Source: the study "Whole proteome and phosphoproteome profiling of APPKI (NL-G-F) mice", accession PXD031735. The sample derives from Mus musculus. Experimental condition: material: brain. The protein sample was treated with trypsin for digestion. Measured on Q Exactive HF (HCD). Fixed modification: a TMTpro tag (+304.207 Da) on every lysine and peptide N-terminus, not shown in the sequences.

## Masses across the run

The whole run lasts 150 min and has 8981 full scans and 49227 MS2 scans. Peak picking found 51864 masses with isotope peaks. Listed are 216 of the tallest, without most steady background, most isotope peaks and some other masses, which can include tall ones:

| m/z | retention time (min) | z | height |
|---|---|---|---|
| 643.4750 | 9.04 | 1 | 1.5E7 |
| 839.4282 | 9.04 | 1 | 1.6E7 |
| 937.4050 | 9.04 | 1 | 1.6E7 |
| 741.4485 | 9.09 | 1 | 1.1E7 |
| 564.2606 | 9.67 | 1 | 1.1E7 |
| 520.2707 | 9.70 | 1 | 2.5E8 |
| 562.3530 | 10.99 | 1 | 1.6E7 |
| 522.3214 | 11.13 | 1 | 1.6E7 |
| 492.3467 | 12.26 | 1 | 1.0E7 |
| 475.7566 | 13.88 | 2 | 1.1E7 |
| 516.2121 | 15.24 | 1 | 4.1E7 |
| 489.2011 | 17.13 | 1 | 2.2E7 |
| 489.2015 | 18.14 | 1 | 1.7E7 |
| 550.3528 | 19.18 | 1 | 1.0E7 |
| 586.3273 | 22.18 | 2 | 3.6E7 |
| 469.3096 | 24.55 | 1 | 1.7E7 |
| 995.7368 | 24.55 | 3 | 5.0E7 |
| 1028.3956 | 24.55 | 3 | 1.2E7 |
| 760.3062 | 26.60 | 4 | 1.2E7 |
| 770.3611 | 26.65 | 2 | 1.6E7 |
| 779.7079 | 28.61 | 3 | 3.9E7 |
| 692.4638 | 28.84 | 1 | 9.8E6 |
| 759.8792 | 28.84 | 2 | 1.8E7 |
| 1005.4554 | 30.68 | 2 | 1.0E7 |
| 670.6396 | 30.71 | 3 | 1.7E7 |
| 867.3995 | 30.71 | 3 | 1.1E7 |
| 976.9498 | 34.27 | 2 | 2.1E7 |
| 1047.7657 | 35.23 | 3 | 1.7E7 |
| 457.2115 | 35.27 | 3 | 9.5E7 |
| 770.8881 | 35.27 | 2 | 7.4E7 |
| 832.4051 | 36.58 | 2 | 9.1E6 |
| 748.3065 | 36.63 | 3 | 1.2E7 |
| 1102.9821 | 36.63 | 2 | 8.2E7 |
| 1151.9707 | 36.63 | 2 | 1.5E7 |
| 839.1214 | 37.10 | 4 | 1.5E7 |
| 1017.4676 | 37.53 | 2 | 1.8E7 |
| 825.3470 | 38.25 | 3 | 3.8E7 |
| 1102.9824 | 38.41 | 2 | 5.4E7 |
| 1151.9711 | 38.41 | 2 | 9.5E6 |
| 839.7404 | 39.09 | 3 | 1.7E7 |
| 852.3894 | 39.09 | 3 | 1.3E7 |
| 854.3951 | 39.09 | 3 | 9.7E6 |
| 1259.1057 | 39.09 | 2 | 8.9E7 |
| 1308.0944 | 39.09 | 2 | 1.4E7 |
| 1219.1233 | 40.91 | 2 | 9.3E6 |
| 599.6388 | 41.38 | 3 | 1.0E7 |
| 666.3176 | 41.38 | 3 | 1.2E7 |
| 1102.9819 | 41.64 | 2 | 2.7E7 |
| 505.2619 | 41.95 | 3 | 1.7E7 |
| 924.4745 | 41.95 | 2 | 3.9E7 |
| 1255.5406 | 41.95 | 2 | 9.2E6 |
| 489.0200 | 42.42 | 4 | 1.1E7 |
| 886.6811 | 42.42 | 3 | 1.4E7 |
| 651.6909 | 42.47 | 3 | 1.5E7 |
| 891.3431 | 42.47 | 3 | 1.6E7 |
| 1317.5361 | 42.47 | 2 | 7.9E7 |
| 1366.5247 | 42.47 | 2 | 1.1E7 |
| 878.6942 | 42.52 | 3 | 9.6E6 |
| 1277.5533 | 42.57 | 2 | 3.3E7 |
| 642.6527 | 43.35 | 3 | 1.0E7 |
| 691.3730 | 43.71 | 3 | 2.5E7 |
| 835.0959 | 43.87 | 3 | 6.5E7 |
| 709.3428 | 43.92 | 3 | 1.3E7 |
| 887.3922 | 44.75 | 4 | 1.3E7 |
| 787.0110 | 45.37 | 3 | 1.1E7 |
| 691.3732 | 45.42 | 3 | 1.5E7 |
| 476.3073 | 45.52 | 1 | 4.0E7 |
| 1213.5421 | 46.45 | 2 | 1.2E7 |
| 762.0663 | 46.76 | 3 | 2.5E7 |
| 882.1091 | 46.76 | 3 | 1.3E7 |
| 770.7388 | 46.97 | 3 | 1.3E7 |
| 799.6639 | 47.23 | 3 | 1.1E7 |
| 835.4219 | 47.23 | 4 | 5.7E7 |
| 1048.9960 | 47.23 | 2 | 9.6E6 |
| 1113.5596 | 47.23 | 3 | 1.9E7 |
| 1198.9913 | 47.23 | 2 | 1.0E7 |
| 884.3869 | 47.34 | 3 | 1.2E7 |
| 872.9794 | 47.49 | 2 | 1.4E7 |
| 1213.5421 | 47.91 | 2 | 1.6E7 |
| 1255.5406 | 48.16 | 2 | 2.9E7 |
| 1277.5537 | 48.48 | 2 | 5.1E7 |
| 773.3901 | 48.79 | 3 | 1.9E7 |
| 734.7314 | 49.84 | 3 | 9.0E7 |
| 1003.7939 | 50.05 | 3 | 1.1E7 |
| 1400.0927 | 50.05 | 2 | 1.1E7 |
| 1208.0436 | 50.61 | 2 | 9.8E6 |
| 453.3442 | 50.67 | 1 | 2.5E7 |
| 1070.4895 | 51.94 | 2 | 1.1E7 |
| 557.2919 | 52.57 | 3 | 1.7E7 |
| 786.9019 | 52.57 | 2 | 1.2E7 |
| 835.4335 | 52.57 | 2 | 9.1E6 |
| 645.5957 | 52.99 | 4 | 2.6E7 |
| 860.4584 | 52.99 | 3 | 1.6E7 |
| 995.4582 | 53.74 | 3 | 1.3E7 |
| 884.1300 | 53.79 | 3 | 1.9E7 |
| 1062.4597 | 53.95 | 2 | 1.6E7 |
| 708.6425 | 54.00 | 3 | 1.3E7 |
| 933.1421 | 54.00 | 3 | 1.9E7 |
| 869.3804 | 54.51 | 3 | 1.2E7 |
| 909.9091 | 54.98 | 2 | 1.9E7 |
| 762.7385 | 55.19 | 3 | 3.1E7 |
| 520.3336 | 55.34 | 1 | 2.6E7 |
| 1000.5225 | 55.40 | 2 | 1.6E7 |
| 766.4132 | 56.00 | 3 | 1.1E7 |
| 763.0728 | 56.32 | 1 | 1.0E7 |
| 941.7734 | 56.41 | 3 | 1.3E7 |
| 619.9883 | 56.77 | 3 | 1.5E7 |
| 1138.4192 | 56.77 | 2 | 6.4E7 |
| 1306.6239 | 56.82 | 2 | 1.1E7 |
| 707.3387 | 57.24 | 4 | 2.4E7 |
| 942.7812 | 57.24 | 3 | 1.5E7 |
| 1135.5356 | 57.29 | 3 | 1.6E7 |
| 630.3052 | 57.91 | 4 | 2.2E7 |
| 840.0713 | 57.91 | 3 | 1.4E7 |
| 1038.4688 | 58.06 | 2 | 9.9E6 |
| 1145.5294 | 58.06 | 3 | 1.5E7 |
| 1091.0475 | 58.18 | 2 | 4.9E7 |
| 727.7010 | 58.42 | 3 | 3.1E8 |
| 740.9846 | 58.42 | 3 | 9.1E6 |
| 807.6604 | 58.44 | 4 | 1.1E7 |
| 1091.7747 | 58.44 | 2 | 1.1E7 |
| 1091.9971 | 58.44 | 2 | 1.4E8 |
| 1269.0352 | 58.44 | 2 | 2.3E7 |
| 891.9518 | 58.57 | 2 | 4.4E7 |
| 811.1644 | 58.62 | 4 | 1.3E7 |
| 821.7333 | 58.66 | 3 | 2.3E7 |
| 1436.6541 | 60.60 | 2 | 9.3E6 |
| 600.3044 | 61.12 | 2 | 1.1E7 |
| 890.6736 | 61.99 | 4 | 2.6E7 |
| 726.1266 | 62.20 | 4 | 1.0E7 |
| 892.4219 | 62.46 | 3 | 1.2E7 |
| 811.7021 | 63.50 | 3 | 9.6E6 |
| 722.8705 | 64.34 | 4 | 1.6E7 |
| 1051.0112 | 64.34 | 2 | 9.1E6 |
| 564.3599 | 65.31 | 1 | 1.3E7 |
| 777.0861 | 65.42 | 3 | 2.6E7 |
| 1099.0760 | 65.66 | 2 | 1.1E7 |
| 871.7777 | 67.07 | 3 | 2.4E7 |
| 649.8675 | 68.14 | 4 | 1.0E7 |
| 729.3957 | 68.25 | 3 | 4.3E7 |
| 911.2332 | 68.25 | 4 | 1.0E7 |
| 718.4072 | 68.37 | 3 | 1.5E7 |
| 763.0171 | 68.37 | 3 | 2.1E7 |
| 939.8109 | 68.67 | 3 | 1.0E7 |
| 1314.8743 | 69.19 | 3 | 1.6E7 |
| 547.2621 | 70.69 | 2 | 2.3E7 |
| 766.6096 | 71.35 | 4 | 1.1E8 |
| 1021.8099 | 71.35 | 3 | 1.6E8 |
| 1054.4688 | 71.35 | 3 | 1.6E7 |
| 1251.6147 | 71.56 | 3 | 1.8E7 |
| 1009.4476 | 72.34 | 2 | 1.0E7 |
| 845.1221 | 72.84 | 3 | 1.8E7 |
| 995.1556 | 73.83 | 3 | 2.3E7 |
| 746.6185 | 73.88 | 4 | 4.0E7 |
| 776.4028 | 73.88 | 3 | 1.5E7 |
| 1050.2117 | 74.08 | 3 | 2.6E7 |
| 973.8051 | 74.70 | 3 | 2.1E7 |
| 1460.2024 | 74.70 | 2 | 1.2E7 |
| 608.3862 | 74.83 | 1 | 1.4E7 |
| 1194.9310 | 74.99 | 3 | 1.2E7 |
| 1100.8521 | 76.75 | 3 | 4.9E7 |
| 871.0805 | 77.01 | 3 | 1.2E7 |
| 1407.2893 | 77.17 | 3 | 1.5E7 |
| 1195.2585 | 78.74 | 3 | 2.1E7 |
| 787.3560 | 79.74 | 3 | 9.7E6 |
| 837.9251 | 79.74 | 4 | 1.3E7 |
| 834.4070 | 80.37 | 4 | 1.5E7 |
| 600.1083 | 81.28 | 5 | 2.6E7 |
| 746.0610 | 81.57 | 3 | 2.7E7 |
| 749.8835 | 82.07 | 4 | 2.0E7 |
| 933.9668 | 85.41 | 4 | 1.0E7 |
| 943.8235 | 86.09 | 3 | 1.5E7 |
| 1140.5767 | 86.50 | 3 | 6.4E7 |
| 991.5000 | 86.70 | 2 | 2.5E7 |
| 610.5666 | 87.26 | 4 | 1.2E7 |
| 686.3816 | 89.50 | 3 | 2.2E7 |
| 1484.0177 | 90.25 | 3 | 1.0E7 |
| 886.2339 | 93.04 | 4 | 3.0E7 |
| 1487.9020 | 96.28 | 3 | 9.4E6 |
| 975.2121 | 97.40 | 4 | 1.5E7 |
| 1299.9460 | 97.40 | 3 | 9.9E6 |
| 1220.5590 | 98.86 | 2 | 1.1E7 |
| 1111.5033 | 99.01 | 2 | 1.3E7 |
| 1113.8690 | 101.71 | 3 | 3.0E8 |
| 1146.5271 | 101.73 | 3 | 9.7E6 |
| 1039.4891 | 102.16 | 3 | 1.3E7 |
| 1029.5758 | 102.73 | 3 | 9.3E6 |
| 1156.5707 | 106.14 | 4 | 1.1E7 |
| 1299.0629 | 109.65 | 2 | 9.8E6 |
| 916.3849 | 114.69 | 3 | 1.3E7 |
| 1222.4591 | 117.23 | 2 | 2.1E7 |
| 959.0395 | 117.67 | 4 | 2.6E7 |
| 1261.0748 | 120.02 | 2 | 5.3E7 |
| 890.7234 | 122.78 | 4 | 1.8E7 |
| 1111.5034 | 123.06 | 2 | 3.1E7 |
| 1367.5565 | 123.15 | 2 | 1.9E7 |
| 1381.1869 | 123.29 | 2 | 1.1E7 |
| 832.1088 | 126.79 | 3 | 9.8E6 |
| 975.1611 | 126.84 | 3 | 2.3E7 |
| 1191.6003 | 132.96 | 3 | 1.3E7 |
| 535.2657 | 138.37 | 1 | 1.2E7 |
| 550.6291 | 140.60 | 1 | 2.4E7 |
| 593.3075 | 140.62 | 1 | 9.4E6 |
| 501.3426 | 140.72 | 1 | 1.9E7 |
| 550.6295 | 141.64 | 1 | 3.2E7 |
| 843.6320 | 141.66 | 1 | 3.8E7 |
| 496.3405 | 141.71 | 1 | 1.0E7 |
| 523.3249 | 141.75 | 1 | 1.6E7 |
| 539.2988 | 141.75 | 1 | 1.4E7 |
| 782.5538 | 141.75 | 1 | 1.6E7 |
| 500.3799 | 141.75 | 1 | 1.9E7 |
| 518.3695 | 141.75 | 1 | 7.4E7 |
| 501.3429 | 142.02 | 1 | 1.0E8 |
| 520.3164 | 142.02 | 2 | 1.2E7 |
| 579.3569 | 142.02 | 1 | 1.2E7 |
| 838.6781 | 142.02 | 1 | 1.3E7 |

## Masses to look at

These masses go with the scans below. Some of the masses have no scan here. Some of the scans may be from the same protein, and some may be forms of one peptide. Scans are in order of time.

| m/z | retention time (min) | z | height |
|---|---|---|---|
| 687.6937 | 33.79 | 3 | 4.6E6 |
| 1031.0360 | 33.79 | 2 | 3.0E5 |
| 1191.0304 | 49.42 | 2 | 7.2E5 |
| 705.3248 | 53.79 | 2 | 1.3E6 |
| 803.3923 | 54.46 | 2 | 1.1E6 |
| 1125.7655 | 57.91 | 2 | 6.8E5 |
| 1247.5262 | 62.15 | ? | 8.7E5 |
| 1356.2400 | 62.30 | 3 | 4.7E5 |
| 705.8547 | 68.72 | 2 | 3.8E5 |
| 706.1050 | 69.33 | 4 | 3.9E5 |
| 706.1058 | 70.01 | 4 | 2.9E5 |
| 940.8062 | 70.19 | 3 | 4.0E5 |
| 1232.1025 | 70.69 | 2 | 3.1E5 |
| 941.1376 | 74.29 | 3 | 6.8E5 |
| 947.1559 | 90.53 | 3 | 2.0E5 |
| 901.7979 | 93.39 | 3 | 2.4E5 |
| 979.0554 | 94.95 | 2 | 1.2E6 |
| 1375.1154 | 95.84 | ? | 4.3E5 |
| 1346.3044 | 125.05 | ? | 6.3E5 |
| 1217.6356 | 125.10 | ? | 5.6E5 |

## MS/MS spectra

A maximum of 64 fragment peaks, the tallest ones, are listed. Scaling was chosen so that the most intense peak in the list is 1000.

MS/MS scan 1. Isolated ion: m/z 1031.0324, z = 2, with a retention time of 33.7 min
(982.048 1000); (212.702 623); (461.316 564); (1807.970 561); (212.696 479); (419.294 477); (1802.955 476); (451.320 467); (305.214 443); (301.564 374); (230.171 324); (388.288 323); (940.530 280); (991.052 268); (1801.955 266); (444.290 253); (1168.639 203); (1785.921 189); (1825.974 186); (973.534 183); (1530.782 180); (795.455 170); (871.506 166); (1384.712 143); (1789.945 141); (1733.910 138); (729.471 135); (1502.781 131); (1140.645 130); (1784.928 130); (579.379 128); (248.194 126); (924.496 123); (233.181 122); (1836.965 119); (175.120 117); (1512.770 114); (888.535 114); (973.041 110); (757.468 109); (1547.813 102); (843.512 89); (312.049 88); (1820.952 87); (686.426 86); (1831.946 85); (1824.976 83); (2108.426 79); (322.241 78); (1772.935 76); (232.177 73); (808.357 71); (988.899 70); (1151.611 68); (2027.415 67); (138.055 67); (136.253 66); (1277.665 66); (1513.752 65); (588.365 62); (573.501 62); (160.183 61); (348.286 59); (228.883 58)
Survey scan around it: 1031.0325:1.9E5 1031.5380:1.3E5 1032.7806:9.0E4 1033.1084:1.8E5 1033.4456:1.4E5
Top hit: RPQANS(+79.97)VESEQK
P(correct): 0.99
Lower-ranked matches: none
Interpreted peaks: 305.214 intact tag | 451.320 y1 | 461.316 b1 | 579.379 y2 | 686.426 b3 | 729.471 a4 | 757.468 b4 | 795.455 y4 | 843.512 a5 | 871.506 b5 | 924.496 y5 | 940.530 b6-H3PO4 | 982.048 precursor-H3PO4++ | 1168.639 b8-H3PO4 | 1277.665 y9-H3PO4 | 1384.712 b10-H3PO4 | 1502.781 y11-H3PO4 | 1512.770 b11-H3PO4

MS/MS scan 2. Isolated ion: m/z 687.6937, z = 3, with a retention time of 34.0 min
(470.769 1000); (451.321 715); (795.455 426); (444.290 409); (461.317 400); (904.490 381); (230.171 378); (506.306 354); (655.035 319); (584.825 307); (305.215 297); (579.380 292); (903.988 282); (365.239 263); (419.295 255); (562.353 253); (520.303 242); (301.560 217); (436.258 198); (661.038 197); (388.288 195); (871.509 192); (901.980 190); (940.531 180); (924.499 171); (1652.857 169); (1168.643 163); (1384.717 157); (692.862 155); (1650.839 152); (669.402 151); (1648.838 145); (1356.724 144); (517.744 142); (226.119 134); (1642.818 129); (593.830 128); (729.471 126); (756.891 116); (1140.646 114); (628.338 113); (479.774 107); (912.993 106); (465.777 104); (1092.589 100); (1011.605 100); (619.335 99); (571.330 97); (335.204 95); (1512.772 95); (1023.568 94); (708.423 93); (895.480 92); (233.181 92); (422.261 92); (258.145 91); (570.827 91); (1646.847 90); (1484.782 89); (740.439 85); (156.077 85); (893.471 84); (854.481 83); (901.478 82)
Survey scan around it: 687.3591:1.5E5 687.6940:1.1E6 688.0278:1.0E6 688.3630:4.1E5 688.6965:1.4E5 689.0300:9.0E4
Same neutral mass as scan 1, at another charge and at about the same time. Recurring here: that scan's b1, b5, y1, y2, y4 and y5.
Top hit: RPQANS(+79.97)VESEQK
P(correct): 0.99
Lower-ranked matches: none
Interpreted peaks: 226.119 int(PQ) | 305.215 intact tag | 335.204 b3-NH3++ | 436.258 b5++ | 451.321 y1 | 461.317 b1 | 470.769 b6-H3PO4++ | 520.303 b7-H3PO4++ | 562.353 y2-NH3 | 579.380 y2 | 584.825 b8-H3PO4++ | 628.338 b9-H3PO4++ | 655.035 precursor-H3PO4+++ | 669.402 b3-NH3 | 692.862 b10-H3PO4++ | 708.423 y3 | 740.439 b4-NH3 | 756.891 b11-H3PO4++ | 795.455 y4 | 854.481 b5-NH3 | 871.509 b5 | 924.499 y5 | 940.531 b6-H3PO4 | 1023.568 y6 | 1092.589 y7-H3PO4 | 1168.643 b8-H3PO4 | 1384.717 b10-H3PO4 | 1512.772 b11-H3PO4

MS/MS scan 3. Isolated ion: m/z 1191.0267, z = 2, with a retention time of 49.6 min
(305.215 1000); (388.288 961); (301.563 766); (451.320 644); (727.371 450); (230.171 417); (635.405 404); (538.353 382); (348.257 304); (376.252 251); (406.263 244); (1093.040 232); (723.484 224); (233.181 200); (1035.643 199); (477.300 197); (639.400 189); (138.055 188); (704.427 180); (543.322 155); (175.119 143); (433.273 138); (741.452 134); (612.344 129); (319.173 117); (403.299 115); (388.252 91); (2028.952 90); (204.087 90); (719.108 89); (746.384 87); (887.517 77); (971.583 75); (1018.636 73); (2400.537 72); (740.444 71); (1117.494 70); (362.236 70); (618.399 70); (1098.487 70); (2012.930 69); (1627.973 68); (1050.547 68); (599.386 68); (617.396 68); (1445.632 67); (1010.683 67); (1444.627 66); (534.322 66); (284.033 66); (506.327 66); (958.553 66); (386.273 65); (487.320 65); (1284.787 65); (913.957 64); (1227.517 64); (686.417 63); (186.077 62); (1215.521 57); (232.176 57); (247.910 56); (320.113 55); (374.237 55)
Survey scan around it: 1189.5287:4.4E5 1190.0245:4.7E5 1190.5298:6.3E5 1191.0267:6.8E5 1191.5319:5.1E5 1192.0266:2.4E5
Top hit: THS(+79.97)DAS(+79.97)DDEAFTTSK with an M+1 precursor
P(correct): 0.90
Lower-ranked matches: none
Interpreted peaks: 305.215 intact tag | 406.263 b1 | 451.320 y1 | 538.353 y2 | 543.322 b2 | 612.344 b3-H3PO4 | 639.400 y3 | 727.371 b4-H3PO4 | 740.444 y4 | 741.452 y4 isotope | 887.517 y5 | 958.553 y6

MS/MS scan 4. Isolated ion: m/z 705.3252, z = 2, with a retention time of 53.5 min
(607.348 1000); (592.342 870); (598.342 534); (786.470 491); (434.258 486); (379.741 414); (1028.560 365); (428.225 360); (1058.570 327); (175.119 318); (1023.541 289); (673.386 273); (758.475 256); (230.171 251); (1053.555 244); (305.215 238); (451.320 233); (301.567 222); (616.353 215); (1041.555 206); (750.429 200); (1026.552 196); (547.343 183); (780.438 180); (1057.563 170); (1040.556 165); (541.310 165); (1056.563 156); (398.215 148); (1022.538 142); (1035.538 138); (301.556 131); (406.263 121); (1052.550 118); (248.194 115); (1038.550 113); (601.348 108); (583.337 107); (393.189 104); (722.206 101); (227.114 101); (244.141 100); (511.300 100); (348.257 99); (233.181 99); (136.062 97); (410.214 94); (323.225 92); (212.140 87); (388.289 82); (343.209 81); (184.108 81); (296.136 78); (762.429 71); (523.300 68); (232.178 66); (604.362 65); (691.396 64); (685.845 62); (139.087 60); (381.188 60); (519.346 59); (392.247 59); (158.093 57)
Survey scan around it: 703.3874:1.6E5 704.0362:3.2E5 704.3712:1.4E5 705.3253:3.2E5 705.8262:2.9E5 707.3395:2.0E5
Top hit: ELGS(+79.97)LPSS(+79.97)R
P(correct): 0.85
Lower-ranked matches: ELGS(+79.97)LPS(+79.97)SR, 0.15
Same sequence; the site is what is uncertain.
Interpreted peaks, assuming the first: 158.093 y1-NH3 | 175.119 y1 | 244.141 y2-H3PO4 | 305.215 intact tag | 406.263 a1 | 428.225 y4-H3PO4 | 434.258 b1 | 519.346 a2 | 541.310 y5-H3PO4 | 547.343 b2 | 604.362 b3 | 673.386 b4-H3PO4 | 786.470 b5-H3PO4

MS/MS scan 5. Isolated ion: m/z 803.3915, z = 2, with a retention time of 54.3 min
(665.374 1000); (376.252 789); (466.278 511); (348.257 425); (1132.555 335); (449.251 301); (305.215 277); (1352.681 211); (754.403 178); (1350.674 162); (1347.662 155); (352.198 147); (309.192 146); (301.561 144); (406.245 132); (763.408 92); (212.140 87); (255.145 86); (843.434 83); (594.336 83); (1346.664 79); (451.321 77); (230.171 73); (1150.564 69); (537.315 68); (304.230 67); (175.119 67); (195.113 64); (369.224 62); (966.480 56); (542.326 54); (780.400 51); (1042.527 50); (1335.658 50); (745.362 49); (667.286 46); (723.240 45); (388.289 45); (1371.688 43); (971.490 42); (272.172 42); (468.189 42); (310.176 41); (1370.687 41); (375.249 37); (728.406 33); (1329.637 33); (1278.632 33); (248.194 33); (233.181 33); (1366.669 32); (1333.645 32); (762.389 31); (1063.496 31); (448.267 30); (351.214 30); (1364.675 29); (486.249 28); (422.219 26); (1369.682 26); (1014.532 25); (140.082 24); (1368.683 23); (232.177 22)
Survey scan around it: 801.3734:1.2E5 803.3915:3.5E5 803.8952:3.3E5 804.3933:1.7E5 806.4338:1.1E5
Top hit: APS(+79.97)WDAGAPPPR
P(correct): 0.99
Lower-ranked matches: none
Interpreted peaks: 175.119 y1 | 195.113 int(PP) | 255.145 y2-NH3 | 272.172 y2 | 305.215 intact tag | 348.257 a1 | 351.214 y3-H2O | 352.198 y3-NH3 | 369.224 y3 | 376.252 b1 | 448.267 y4-H2O | 449.251 y4-NH3 | 466.278 y4 | 537.315 y5 | 542.326 b3-H3PO4 | 594.336 y6 | 665.374 y7 | 728.406 b4-H3PO4 | 754.403 precursor-H3PO4++ | 762.389 y8-H2O | 780.400 y8 | 843.434 b5-H3PO4 | 966.480 y9 | 971.490 b7-H3PO4 | 1042.527 b8-H3PO4 | 1132.555 y11-H3PO4

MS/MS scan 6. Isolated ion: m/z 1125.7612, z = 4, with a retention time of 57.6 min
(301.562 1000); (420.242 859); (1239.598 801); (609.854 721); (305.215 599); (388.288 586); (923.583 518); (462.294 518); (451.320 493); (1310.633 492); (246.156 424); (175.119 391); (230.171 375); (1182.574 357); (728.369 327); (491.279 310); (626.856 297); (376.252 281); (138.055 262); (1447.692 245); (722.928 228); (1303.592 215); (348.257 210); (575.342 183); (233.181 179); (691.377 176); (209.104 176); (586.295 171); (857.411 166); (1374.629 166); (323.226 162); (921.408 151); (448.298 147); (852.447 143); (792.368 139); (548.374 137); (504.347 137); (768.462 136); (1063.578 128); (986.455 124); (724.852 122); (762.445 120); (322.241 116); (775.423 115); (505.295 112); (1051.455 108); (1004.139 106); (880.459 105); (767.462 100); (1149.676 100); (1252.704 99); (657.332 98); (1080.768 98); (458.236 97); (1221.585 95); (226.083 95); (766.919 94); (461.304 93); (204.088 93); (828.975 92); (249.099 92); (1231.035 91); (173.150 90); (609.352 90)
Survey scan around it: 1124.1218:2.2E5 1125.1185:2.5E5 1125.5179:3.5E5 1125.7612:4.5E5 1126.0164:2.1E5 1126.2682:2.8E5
Top hit: DAKPES(+79.97)PSEGNGVNSSENQNQEHAGPVEEAAGAM(+15.99)EAR with an M+2 precursor
P(correct): 0.70
Lower-ranked matches: DAKPESPSEGN(+0.98)GVNS(+79.97)SENQNQEHAGPVEEAAGAM(+15.99)EAR with an M+1 precursor, 0.10
Interpreted peaks, assuming the first: 175.119 y1 | 246.156 y2 | 305.215 intact tag | 420.242 b1 | 458.236 y4-CH4SO | 462.294 b3++ | 491.279 b2 | 575.342 b5++ | 586.295 y6-CH4SO | 609.854 b6-H3PO4++ | 657.332 y7-CH4SO | 728.369 y8-CH4SO | 792.368 y8 | 857.411 y9-CH4SO | 880.459 b12-H3PO4++ | 921.408 y9 | 923.583 b3 | 986.455 y10-CH4SO | 1149.676 b5 | 1182.574 y12-CH4SO | 1239.598 y13-CH4SO | 1303.592 y13 | 1310.633 y14-CH4SO | 1374.629 y14 | 1447.692 y15-CH4SO

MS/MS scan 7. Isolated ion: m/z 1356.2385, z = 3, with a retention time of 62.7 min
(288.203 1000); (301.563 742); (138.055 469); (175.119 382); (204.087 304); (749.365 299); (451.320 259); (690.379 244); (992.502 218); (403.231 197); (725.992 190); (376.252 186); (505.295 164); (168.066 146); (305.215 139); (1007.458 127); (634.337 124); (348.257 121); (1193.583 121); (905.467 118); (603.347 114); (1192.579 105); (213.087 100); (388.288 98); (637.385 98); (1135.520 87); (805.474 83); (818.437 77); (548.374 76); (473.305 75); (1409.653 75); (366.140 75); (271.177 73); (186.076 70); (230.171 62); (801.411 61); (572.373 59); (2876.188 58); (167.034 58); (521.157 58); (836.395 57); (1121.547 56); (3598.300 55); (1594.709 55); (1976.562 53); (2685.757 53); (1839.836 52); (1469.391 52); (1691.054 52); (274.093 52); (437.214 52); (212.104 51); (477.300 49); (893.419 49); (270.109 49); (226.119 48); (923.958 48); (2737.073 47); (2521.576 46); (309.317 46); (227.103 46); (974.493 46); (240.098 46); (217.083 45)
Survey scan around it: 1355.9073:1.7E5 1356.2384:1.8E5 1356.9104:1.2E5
Top hit: AEEDSGNQN(+0.98)S(+79.97)EQIPDGGGGGGGGSDSEAESSQSSLDLR with an M+1 precursor
P(correct): 0.30
Lower-ranked matches: AEEDSGNQNS(+79.97)EQIPDGGGGGGGGSDSEAESSQSSLDLR with an M+2 precursor, 0.20; AEEDSGNQNSEQIPDGGGGGGGGSDS(+79.97)EAESSQSSLDLR with an M+2 precursor, 0.15; AEEDSGNQNSEQIPDGGGGGGGGS(+79.97)DSEAESSQSSLDLR with an M+2 precursor, 0.15
Interpreted peaks, assuming the first: 175.119 y1 | 213.087 int(PD) | 217.083 int(SE) | 270.109 int(PDG) | 271.177 y2-NH3 | 288.203 y2 | 305.215 intact tag | 348.257 a1 | 376.252 b1 | 403.231 y3 | 477.300 a2 | 505.295 b2 | 603.347 y5 | 634.337 b3 | 690.379 y6 | 749.365 b4 | 801.411 y7-NH3 | 818.437 y7 | 836.395 b5 | 893.419 b6 | 905.467 y8 | 974.493 y9-H2O | 992.502 y9 | 1007.458 b7 | 1121.547 y10 | 1135.520 b8 | 1192.579 y11 | 1193.583 y11 isotope

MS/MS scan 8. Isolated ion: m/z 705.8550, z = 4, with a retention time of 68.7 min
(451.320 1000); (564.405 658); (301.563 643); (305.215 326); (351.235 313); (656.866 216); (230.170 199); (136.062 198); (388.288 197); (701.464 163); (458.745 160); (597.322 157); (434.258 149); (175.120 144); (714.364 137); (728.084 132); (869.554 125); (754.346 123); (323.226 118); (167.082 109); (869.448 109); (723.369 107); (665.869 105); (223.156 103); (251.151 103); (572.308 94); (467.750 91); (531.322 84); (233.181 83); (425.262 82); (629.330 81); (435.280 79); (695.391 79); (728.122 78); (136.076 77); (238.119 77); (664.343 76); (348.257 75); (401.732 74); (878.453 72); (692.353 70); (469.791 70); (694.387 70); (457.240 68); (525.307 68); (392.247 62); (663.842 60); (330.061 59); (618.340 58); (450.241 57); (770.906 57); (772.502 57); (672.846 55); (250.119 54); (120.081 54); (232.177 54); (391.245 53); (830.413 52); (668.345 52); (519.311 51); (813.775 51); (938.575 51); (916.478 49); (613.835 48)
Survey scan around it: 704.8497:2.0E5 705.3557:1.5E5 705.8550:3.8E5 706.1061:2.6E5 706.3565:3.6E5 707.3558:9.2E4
Top hit: SRPSS(+79.97)DLNNSTLQS(+79.97)PAHLK
P(correct): 0.65
Lower-ranked matches: SRPS(+79.97)SDLNNSTLQS(+79.97)PAHLK, 0.35
Same sequence; the site is what is uncertain.
Interpreted peaks, assuming the first: 305.215 intact tag | 351.235 y3++ | 392.247 b1 | 435.280 y5++ | 451.320 y1 | 458.745 b6-H3PO4++ | 469.791 y6-H3PO4++ | 531.322 b2-NH3 | 564.405 y2 | 572.308 b8-H3PO4++ | 629.330 b9-H3PO4++ | 672.846 b10-H3PO4++ | 701.464 y3 | 723.369 b11-H3PO4++ | 772.502 y4 | 869.554 y5 | 916.478 b6-H3PO4 | 938.575 y6-H3PO4

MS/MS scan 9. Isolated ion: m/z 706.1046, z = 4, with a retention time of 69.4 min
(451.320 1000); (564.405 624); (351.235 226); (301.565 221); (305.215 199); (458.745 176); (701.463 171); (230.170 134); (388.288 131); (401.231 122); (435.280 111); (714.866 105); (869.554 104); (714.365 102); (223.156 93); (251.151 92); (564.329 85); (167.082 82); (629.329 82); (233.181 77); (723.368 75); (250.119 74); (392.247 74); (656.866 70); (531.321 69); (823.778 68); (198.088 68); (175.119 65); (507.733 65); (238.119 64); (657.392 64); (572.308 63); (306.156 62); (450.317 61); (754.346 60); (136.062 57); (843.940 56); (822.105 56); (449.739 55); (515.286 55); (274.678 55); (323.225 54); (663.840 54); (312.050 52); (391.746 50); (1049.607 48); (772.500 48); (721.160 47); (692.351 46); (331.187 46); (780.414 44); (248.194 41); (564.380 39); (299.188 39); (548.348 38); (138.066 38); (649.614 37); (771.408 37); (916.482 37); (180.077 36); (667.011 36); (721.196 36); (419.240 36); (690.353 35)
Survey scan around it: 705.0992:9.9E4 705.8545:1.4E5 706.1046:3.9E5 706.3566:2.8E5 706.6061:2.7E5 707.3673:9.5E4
Top hit: SRPSS(+79.97)DLNNSTLQS(+79.97)PAHLK with an M+1 precursor
P(correct): 0.65
Lower-ranked matches: SRPS(+79.97)SDLNNSTLQS(+79.97)PAHLK with an M+1 precursor, 0.30
Same sequence; the site is what is uncertain.
Interpreted peaks, assuming the first: 223.156 int(HL-CO) | 251.151 int(HL) | 274.678 b2++ | 305.215 intact tag | 306.156 int(PAH) | 351.235 y3++ | 392.247 b1 | 401.231 b5-H3PO4++ | 419.240 int(PAHL) | 435.280 y5++ | 451.320 y1 | 458.745 b6-H3PO4++ | 507.733 b6++ | 515.286 b7-H3PO4++ | 531.321 b2-NH3 | 548.348 b2 | 564.405 y2 | 572.308 b8-H3PO4++ | 629.329 b9-H3PO4++ | 701.463 y3 | 723.368 b11-H3PO4++ | 772.500 y4 | 843.940 b13-H3PO4++ | 869.554 y5 | 916.482 b6-H3PO4

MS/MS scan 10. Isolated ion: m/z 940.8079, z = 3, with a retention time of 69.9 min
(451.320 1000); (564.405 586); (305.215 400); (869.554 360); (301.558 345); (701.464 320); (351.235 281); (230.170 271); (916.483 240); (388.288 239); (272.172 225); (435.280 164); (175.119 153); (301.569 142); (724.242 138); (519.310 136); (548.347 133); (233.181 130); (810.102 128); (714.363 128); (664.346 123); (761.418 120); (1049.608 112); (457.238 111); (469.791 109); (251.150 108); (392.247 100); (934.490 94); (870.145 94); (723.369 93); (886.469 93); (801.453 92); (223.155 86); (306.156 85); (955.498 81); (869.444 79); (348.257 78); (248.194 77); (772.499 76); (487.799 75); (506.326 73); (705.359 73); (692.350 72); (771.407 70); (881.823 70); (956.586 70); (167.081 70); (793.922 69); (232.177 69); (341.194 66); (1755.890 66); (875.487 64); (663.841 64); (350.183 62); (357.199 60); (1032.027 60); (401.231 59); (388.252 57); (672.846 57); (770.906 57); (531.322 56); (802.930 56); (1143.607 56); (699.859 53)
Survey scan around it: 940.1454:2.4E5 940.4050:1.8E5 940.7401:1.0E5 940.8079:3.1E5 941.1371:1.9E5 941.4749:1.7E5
Top hit: SRPSS(+79.97)DLNNSTLQS(+79.97)PAHLK
P(correct): 0.55
Lower-ranked matches: SRPS(+79.97)SDLNNSTLQS(+79.97)PAHLK, 0.20; SRPSSDLNNS(+79.97)TLQS(+79.97)PAHLK, 0.15
Same sequence; the site is what is uncertain.
Interpreted peaks, assuming the first: 223.155 int(HL-CO) | 251.150 int(HL) | 305.215 intact tag | 306.156 int(PAH) | 341.194 int(RPS) | 351.235 y3++ | 392.247 b1 | 401.231 b5-H3PO4++ | 435.280 y5++ | 451.320 y1 | 469.791 y6-H3PO4++ | 531.322 b2-NH3 | 548.347 b2 | 564.405 y2 | 672.846 b10-H3PO4++ | 701.464 y3 | 723.369 b11-H3PO4++ | 772.499 y4 | 801.453 b5-H3PO4 | 869.554 y5 | 916.483 b6-H3PO4 | 1143.607 b8-H3PO4

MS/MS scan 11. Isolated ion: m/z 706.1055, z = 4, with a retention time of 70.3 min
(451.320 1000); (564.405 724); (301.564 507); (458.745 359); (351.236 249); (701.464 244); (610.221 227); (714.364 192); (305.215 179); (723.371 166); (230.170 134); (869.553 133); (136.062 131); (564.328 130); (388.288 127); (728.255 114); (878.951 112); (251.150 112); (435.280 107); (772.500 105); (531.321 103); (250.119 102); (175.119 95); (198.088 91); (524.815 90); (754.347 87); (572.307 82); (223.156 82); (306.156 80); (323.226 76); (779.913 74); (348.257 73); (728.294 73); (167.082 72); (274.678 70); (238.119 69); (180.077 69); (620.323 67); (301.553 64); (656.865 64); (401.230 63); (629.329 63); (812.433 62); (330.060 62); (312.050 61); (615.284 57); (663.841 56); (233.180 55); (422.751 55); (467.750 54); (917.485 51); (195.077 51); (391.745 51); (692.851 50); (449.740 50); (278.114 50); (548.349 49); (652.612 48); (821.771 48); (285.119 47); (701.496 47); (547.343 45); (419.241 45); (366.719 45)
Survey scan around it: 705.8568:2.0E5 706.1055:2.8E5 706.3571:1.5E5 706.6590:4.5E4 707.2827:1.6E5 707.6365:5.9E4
Top hit: SRPSS(+79.97)DLNNSTLQS(+79.97)PAHLK with an M+1 precursor
P(correct): 0.85
Lower-ranked matches: SRPS(+79.97)SDLNNSTLQS(+79.97)PAHLK with an M+1 precursor, 0.10
Same sequence; the site is what is uncertain.
Interpreted peaks, assuming the first: 223.156 int(HL-CO) | 251.150 int(HL) | 274.678 b2++ | 305.215 intact tag | 306.156 int(PAH) | 351.236 y3++ | 366.719 b4++ | 401.230 b5-H3PO4++ | 419.241 int(PAHL) | 435.280 y5++ | 451.320 y1 | 458.745 b6-H3PO4++ | 531.321 b2-NH3 | 548.349 b2 | 564.405 y2 | 572.307 b8-H3PO4++ | 629.329 b9-H3PO4++ | 701.464 y3 | 723.371 b11-H3PO4++ | 772.500 y4 | 779.913 b12-H3PO4++ | 869.553 y5

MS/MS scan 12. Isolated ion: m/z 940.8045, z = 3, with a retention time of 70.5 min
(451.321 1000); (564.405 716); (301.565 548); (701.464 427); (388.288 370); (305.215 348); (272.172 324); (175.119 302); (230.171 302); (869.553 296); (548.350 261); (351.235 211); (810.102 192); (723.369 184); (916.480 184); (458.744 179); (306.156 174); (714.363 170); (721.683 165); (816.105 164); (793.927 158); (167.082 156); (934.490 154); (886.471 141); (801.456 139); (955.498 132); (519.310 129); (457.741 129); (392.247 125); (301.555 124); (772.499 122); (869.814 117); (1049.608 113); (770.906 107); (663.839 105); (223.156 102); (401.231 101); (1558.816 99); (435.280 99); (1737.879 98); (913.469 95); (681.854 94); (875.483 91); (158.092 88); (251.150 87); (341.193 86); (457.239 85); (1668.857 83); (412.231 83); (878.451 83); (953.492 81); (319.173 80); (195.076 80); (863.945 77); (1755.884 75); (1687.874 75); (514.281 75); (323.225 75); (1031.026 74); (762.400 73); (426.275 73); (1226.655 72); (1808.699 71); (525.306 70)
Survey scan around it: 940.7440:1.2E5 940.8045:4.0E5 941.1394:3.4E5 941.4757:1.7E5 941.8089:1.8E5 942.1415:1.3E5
Top hit: SRPSS(+79.97)DLNNSTLQS(+79.97)PAHLK
P(correct): 0.65
Lower-ranked matches: SRPSSDLNNST(+79.97)LQS(+79.97)PAHLK, 0.20; SRPS(+79.97)SDLNNSTLQS(+79.97)PAHLK, 0.15
Same sequence; the site is what is uncertain.
Interpreted peaks, assuming the first: 305.215 intact tag | 306.156 int(PAH) | 341.193 int(RPS) | 351.235 y3++ | 392.247 b1 | 401.231 b5-H3PO4++ | 435.280 y5++ | 451.321 y1 | 458.744 b6-H3PO4++ | 548.350 b2 | 564.405 y2 | 701.464 y3 | 723.369 b11-H3PO4++ | 772.499 y4 | 801.456 b5-H3PO4 | 869.553 y5 | 916.480 b6-H3PO4 | 1558.816 b12-H3PO4

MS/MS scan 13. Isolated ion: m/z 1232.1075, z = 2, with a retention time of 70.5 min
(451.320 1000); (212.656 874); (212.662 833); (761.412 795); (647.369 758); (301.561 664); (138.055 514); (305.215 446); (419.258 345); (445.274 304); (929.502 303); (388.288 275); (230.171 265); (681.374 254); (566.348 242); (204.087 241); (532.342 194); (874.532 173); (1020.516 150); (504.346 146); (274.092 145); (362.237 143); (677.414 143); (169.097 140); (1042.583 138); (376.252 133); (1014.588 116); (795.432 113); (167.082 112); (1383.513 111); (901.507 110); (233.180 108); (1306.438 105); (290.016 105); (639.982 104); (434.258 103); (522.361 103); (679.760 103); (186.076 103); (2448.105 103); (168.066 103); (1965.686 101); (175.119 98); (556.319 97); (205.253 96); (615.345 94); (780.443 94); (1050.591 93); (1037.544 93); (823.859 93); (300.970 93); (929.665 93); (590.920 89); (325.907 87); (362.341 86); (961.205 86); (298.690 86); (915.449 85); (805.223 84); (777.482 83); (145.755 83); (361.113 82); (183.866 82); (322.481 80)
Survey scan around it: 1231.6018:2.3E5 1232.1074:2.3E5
Top hit: GGIDNPAIT(+79.97)SDQEVDDK with an M+1 precursor
P(correct): 0.50
Lower-ranked matches: GGIDNPAITS(+79.97)DQEVDDK with an M+1 precursor, 0.50
Same sequence; the site is what is uncertain.
Interpreted peaks, assuming the first: 305.215 intact tag | 362.237 b1 | 419.258 b2 | 451.320 y1 | 504.346 a3 | 532.342 b3 | 566.348 y2 | 647.369 b4 | 681.374 y3 | 761.412 b5 | 780.443 y4 | 901.507 a7 | 929.502 b7 | 1014.588 a8 | 1020.516 y6-NH3 | 1037.544 y6 | 1042.583 b8

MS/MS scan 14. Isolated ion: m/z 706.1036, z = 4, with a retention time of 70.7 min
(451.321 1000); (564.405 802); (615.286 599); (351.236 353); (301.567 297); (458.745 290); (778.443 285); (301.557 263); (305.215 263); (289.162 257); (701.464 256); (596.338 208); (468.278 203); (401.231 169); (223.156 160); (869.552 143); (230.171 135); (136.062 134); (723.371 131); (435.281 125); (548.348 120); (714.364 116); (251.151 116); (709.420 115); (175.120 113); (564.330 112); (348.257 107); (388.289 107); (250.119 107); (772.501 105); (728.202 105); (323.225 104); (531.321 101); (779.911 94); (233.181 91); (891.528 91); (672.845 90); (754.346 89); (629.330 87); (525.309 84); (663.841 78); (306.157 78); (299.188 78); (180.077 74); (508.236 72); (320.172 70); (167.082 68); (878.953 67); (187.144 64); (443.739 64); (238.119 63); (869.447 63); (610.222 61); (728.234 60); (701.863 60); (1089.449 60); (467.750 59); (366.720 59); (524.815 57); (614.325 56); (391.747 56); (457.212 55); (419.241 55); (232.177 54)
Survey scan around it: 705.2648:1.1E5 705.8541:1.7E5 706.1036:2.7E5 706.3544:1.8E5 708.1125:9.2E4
Top hit: SRPSS(+79.97)DLNNSTLQS(+79.97)PAHLK with an M+1 precursor
P(correct): 0.90
Lower-ranked matches: none
Interpreted peaks: 223.156 int(HL-CO) | 251.151 int(HL) | 305.215 intact tag | 306.157 int(PAH) | 351.236 y3++ | 366.720 b4++ | 401.231 b5-H3PO4++ | 419.241 int(PAHL) | 435.281 y5++ | 451.321 y1 | 458.745 b6-H3PO4++ | 531.321 b2-NH3 | 548.348 b2 | 564.405 y2 | 629.330 b9-H3PO4++ | 672.845 b10-H3PO4++ | 701.464 y3 | 723.371 b11-H3PO4++ | 772.501 y4 | 779.911 b12-H3PO4++ | 869.552 y5

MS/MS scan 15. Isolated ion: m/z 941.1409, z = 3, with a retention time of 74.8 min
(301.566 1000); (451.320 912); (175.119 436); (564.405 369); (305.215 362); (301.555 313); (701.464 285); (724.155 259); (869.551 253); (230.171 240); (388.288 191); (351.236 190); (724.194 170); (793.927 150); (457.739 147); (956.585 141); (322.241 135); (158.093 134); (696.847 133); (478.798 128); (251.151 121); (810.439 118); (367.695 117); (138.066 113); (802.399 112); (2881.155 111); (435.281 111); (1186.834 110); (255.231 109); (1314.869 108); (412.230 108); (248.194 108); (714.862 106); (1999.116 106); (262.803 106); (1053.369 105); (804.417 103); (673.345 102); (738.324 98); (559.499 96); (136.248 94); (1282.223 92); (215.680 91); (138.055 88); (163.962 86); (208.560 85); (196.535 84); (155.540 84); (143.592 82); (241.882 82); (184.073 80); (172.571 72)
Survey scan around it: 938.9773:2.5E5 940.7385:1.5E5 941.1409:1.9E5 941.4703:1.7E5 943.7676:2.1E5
Top hit: SRPS(+79.97)S(+79.97)DLNNSTLQSPAHLK with an M+1 precursor
P(correct): 0.20
Lower-ranked matches: SRPSS(+79.97)DLNNS(+79.97)TLQSPAHLK with an M+1 precursor, 0.10; S(+79.97)RPSS(+79.97)DLNNSTLQSPAHLK with an M+1 precursor, 0.10; SRPSS(+79.97)DLNNST(+79.97)LQSPAHLK with an M+1 precursor, 0.10
Same sequence; the site is what is uncertain.
Interpreted peaks, assuming the first: 305.215 intact tag | 351.236 y3++ | 435.281 y5++ | 451.320 y1 | 478.798 y6++ | 564.405 y2 | 701.464 y3 | 869.551 y5 | 956.585 y6

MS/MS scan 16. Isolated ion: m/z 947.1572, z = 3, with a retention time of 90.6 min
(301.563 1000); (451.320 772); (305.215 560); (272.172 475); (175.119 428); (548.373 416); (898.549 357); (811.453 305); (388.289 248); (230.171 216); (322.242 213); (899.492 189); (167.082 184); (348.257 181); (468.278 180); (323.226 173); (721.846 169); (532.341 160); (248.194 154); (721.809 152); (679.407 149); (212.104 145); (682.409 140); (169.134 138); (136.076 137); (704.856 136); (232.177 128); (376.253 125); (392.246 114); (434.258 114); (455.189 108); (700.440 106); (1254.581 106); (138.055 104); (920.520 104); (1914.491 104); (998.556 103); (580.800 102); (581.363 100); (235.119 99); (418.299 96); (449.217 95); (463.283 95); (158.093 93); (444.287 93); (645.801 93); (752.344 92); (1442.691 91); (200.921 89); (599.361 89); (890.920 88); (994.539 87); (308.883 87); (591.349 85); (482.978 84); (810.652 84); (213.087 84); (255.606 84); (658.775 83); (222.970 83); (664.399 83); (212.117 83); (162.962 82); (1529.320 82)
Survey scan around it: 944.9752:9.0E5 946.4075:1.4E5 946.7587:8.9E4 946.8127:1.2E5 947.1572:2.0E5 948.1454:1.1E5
Top hit: YLTEHPDPNNENIVGYNNK
P(correct): 0.98
Lower-ranked matches: none
Interpreted peaks: 136.076 Y immonium | 305.215 intact tag | 451.320 y1 | 455.189 int(PNNE) | 468.278 b1 | 580.800 b7++ | 581.363 b2 | 664.399 b3-H2O | 679.407 y3 | 682.409 b3 | 811.453 b4 | 899.492 y5 | 998.556 y6

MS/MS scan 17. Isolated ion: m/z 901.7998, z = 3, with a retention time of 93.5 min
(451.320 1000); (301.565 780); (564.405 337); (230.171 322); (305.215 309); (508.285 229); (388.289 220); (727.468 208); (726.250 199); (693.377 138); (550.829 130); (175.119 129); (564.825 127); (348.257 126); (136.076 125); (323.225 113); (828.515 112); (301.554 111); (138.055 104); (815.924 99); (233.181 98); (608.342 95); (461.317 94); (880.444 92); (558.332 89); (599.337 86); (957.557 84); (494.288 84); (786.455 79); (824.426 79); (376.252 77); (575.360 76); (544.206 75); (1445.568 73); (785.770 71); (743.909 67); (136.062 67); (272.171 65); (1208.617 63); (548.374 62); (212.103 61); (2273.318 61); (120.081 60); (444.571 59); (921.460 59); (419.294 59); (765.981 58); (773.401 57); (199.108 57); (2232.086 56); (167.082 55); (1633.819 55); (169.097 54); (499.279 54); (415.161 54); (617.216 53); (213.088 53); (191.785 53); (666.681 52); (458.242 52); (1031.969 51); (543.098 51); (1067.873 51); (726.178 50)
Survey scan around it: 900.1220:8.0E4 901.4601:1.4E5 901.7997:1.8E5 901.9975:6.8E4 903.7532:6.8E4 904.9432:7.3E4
Top hit: RNPNTQLSTS(+79.97)FDETYIK with an M+1 precursor
P(correct): 0.55
Lower-ranked matches: RNPNTQLS(+79.97)TSFDETYIK with an M+1 precursor, 0.25; RNPNTQLST(+79.97)SFDETYIK with an M+1 precursor, 0.15
Same sequence; the site is what is uncertain.
Interpreted peaks, assuming the first: 120.081 F immonium | 136.076 Y immonium | 305.215 intact tag | 451.320 y1 | 461.317 b1 | 499.279 b6-H2O++ | 508.285 b6++ | 558.332 b2-NH3 | 564.405 y2 | 564.825 b7++ | 575.360 b2 | 599.337 b8-H2O++ | 608.342 b8++ | 693.377 b10-H3PO4++ | 727.468 y3 | 786.455 b4 | 824.426 b12-H3PO4++ | 828.515 y4 | 957.557 y5

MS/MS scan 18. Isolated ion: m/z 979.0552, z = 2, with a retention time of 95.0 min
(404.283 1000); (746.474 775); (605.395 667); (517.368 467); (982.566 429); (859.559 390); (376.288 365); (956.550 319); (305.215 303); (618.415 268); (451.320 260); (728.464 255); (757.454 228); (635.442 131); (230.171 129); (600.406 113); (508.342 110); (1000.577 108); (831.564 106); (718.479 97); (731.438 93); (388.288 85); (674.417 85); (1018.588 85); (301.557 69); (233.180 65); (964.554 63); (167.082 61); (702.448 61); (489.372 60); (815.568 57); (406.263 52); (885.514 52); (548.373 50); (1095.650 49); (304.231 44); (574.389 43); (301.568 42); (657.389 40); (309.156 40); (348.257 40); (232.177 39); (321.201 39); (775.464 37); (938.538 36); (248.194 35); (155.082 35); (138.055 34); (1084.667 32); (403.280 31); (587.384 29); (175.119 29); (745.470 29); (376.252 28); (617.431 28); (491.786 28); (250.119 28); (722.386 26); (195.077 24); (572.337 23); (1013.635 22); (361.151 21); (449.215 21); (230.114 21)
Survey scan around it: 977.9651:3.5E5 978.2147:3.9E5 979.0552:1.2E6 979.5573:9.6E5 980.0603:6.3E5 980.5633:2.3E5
Top hit: VITQIPGATS(+79.97)PGK
P(correct): 0.95
Lower-ranked matches: VITQIPGAT(+79.97)SPGK, 0.05
Same sequence; the site is what is uncertain.
Interpreted peaks, assuming the first: 155.082 int(PG) | 230.114 int(TQ) | 305.215 intact tag | 376.288 a1 | 404.283 b1 | 451.320 y1 | 489.372 a2 | 508.342 y2 | 517.368 b2 | 587.384 y3-H2O | 600.406 b3-H2O | 605.395 y3 | 618.415 b3 | 674.417 y4-H3PO4 | 718.479 a4 | 728.464 b4-H2O | 746.474 b4 | 775.464 y5-H3PO4 | 831.564 a5 | 859.559 b5 | 1000.577 y8-H3PO4 | 1013.635 b7 | 1084.667 b8

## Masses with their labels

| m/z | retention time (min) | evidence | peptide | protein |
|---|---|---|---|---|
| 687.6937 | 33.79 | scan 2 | RPQANS(+79.97)VESEQK | Mark1 |
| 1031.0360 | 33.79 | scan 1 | RPQANS(+79.97)VESEQK | Mark1 |
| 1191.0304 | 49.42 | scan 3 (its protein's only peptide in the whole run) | THS(+79.97)DAS(+79.97)DDEAFTTSK with an M+1 precursor | Arhgap5 (rests on one peptide) |
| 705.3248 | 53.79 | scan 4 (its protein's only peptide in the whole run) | ELGS(+79.97)LPSS(+79.97)R (site uncertain) | Cul9 (rests on one peptide) |
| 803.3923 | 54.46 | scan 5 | APS(+79.97)WDAGAPPPR | Gprin1 |
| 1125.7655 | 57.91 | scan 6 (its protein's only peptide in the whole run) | DAKPES(+79.97)PSEGNGVNSSENQNQEHAGPVEEAAGAM(+15.99)EAR with an M+2 precursor (uncertain) | Hecw1, if the peptide is right (rests on one peptide) |
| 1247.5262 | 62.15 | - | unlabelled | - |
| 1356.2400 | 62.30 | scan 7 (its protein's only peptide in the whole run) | AEEDSGNQN(+0.98)S(+79.97)EQIPDGGGGGGGGSDSEAESSQSSLDLR with an M+1 precursor (only a guess) | Hecw1, if the peptide is right (rests on one peptide) |
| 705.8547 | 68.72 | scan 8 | SRPSS(+79.97)DLNNSTLQS(+79.97)PAHLK (site uncertain) | Mark1 |
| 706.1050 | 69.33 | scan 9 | SRPSS(+79.97)DLNNSTLQS(+79.97)PAHLK with an M+1 precursor (site uncertain) | Mark1 |
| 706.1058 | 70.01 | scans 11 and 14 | SRPSS(+79.97)DLNNSTLQS(+79.97)PAHLK with an M+1 precursor | Mark1 |
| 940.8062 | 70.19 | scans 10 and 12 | SRPSS(+79.97)DLNNSTLQS(+79.97)PAHLK (site uncertain) | Mark1 |
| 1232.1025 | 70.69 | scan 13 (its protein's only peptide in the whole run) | GGIDNPAIT(+79.97)SDQEVDDK with an M+1 precursor (site uncertain) | Arhgap5 (rests on one peptide) |
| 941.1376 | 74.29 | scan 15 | SRPS(+79.97)S(+79.97)DLNNSTLQSPAHLK with an M+1 precursor (only a guess) | Mark1, if the peptide is right |
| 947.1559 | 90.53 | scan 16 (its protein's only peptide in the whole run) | YLTEHPDPNNENIVGYNNK | Prpf8 (rests on one peptide) |
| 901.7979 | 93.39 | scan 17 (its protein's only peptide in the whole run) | RNPNTQLSTS(+79.97)FDETYIK with an M+1 precursor (site uncertain) | Nyap2 (rests on one peptide) |
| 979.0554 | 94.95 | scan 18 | VITQIPGATS(+79.97)PGK (site uncertain) | Gprin1 |
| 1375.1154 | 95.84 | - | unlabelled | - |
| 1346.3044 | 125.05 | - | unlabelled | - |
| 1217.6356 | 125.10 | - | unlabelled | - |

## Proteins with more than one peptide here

- Scans 1, 2, 8, 9, 10, 11, 12 and 14: 2 peptides of Serine/threonine-protein kinase MARK1 (Mark1, Q8VHJ5). These scans cover residues 390-408 and 439-450 of its 795 residues. Scan 15 may belong here too.
- Scans 3 and 13: 2 peptides of Rho GTPase-activating protein 5 (Arhgap5, P97393). These scans cover residues 1172-1186 and 1210-1226 of its 1503 residues.
- Scans 5 and 18: 2 peptides of G protein-regulated inducer of neurite outgrowth 1 (Gprin1, Q3UNH4). These scans cover residues 567-579 and 712-723 of its 932 residues.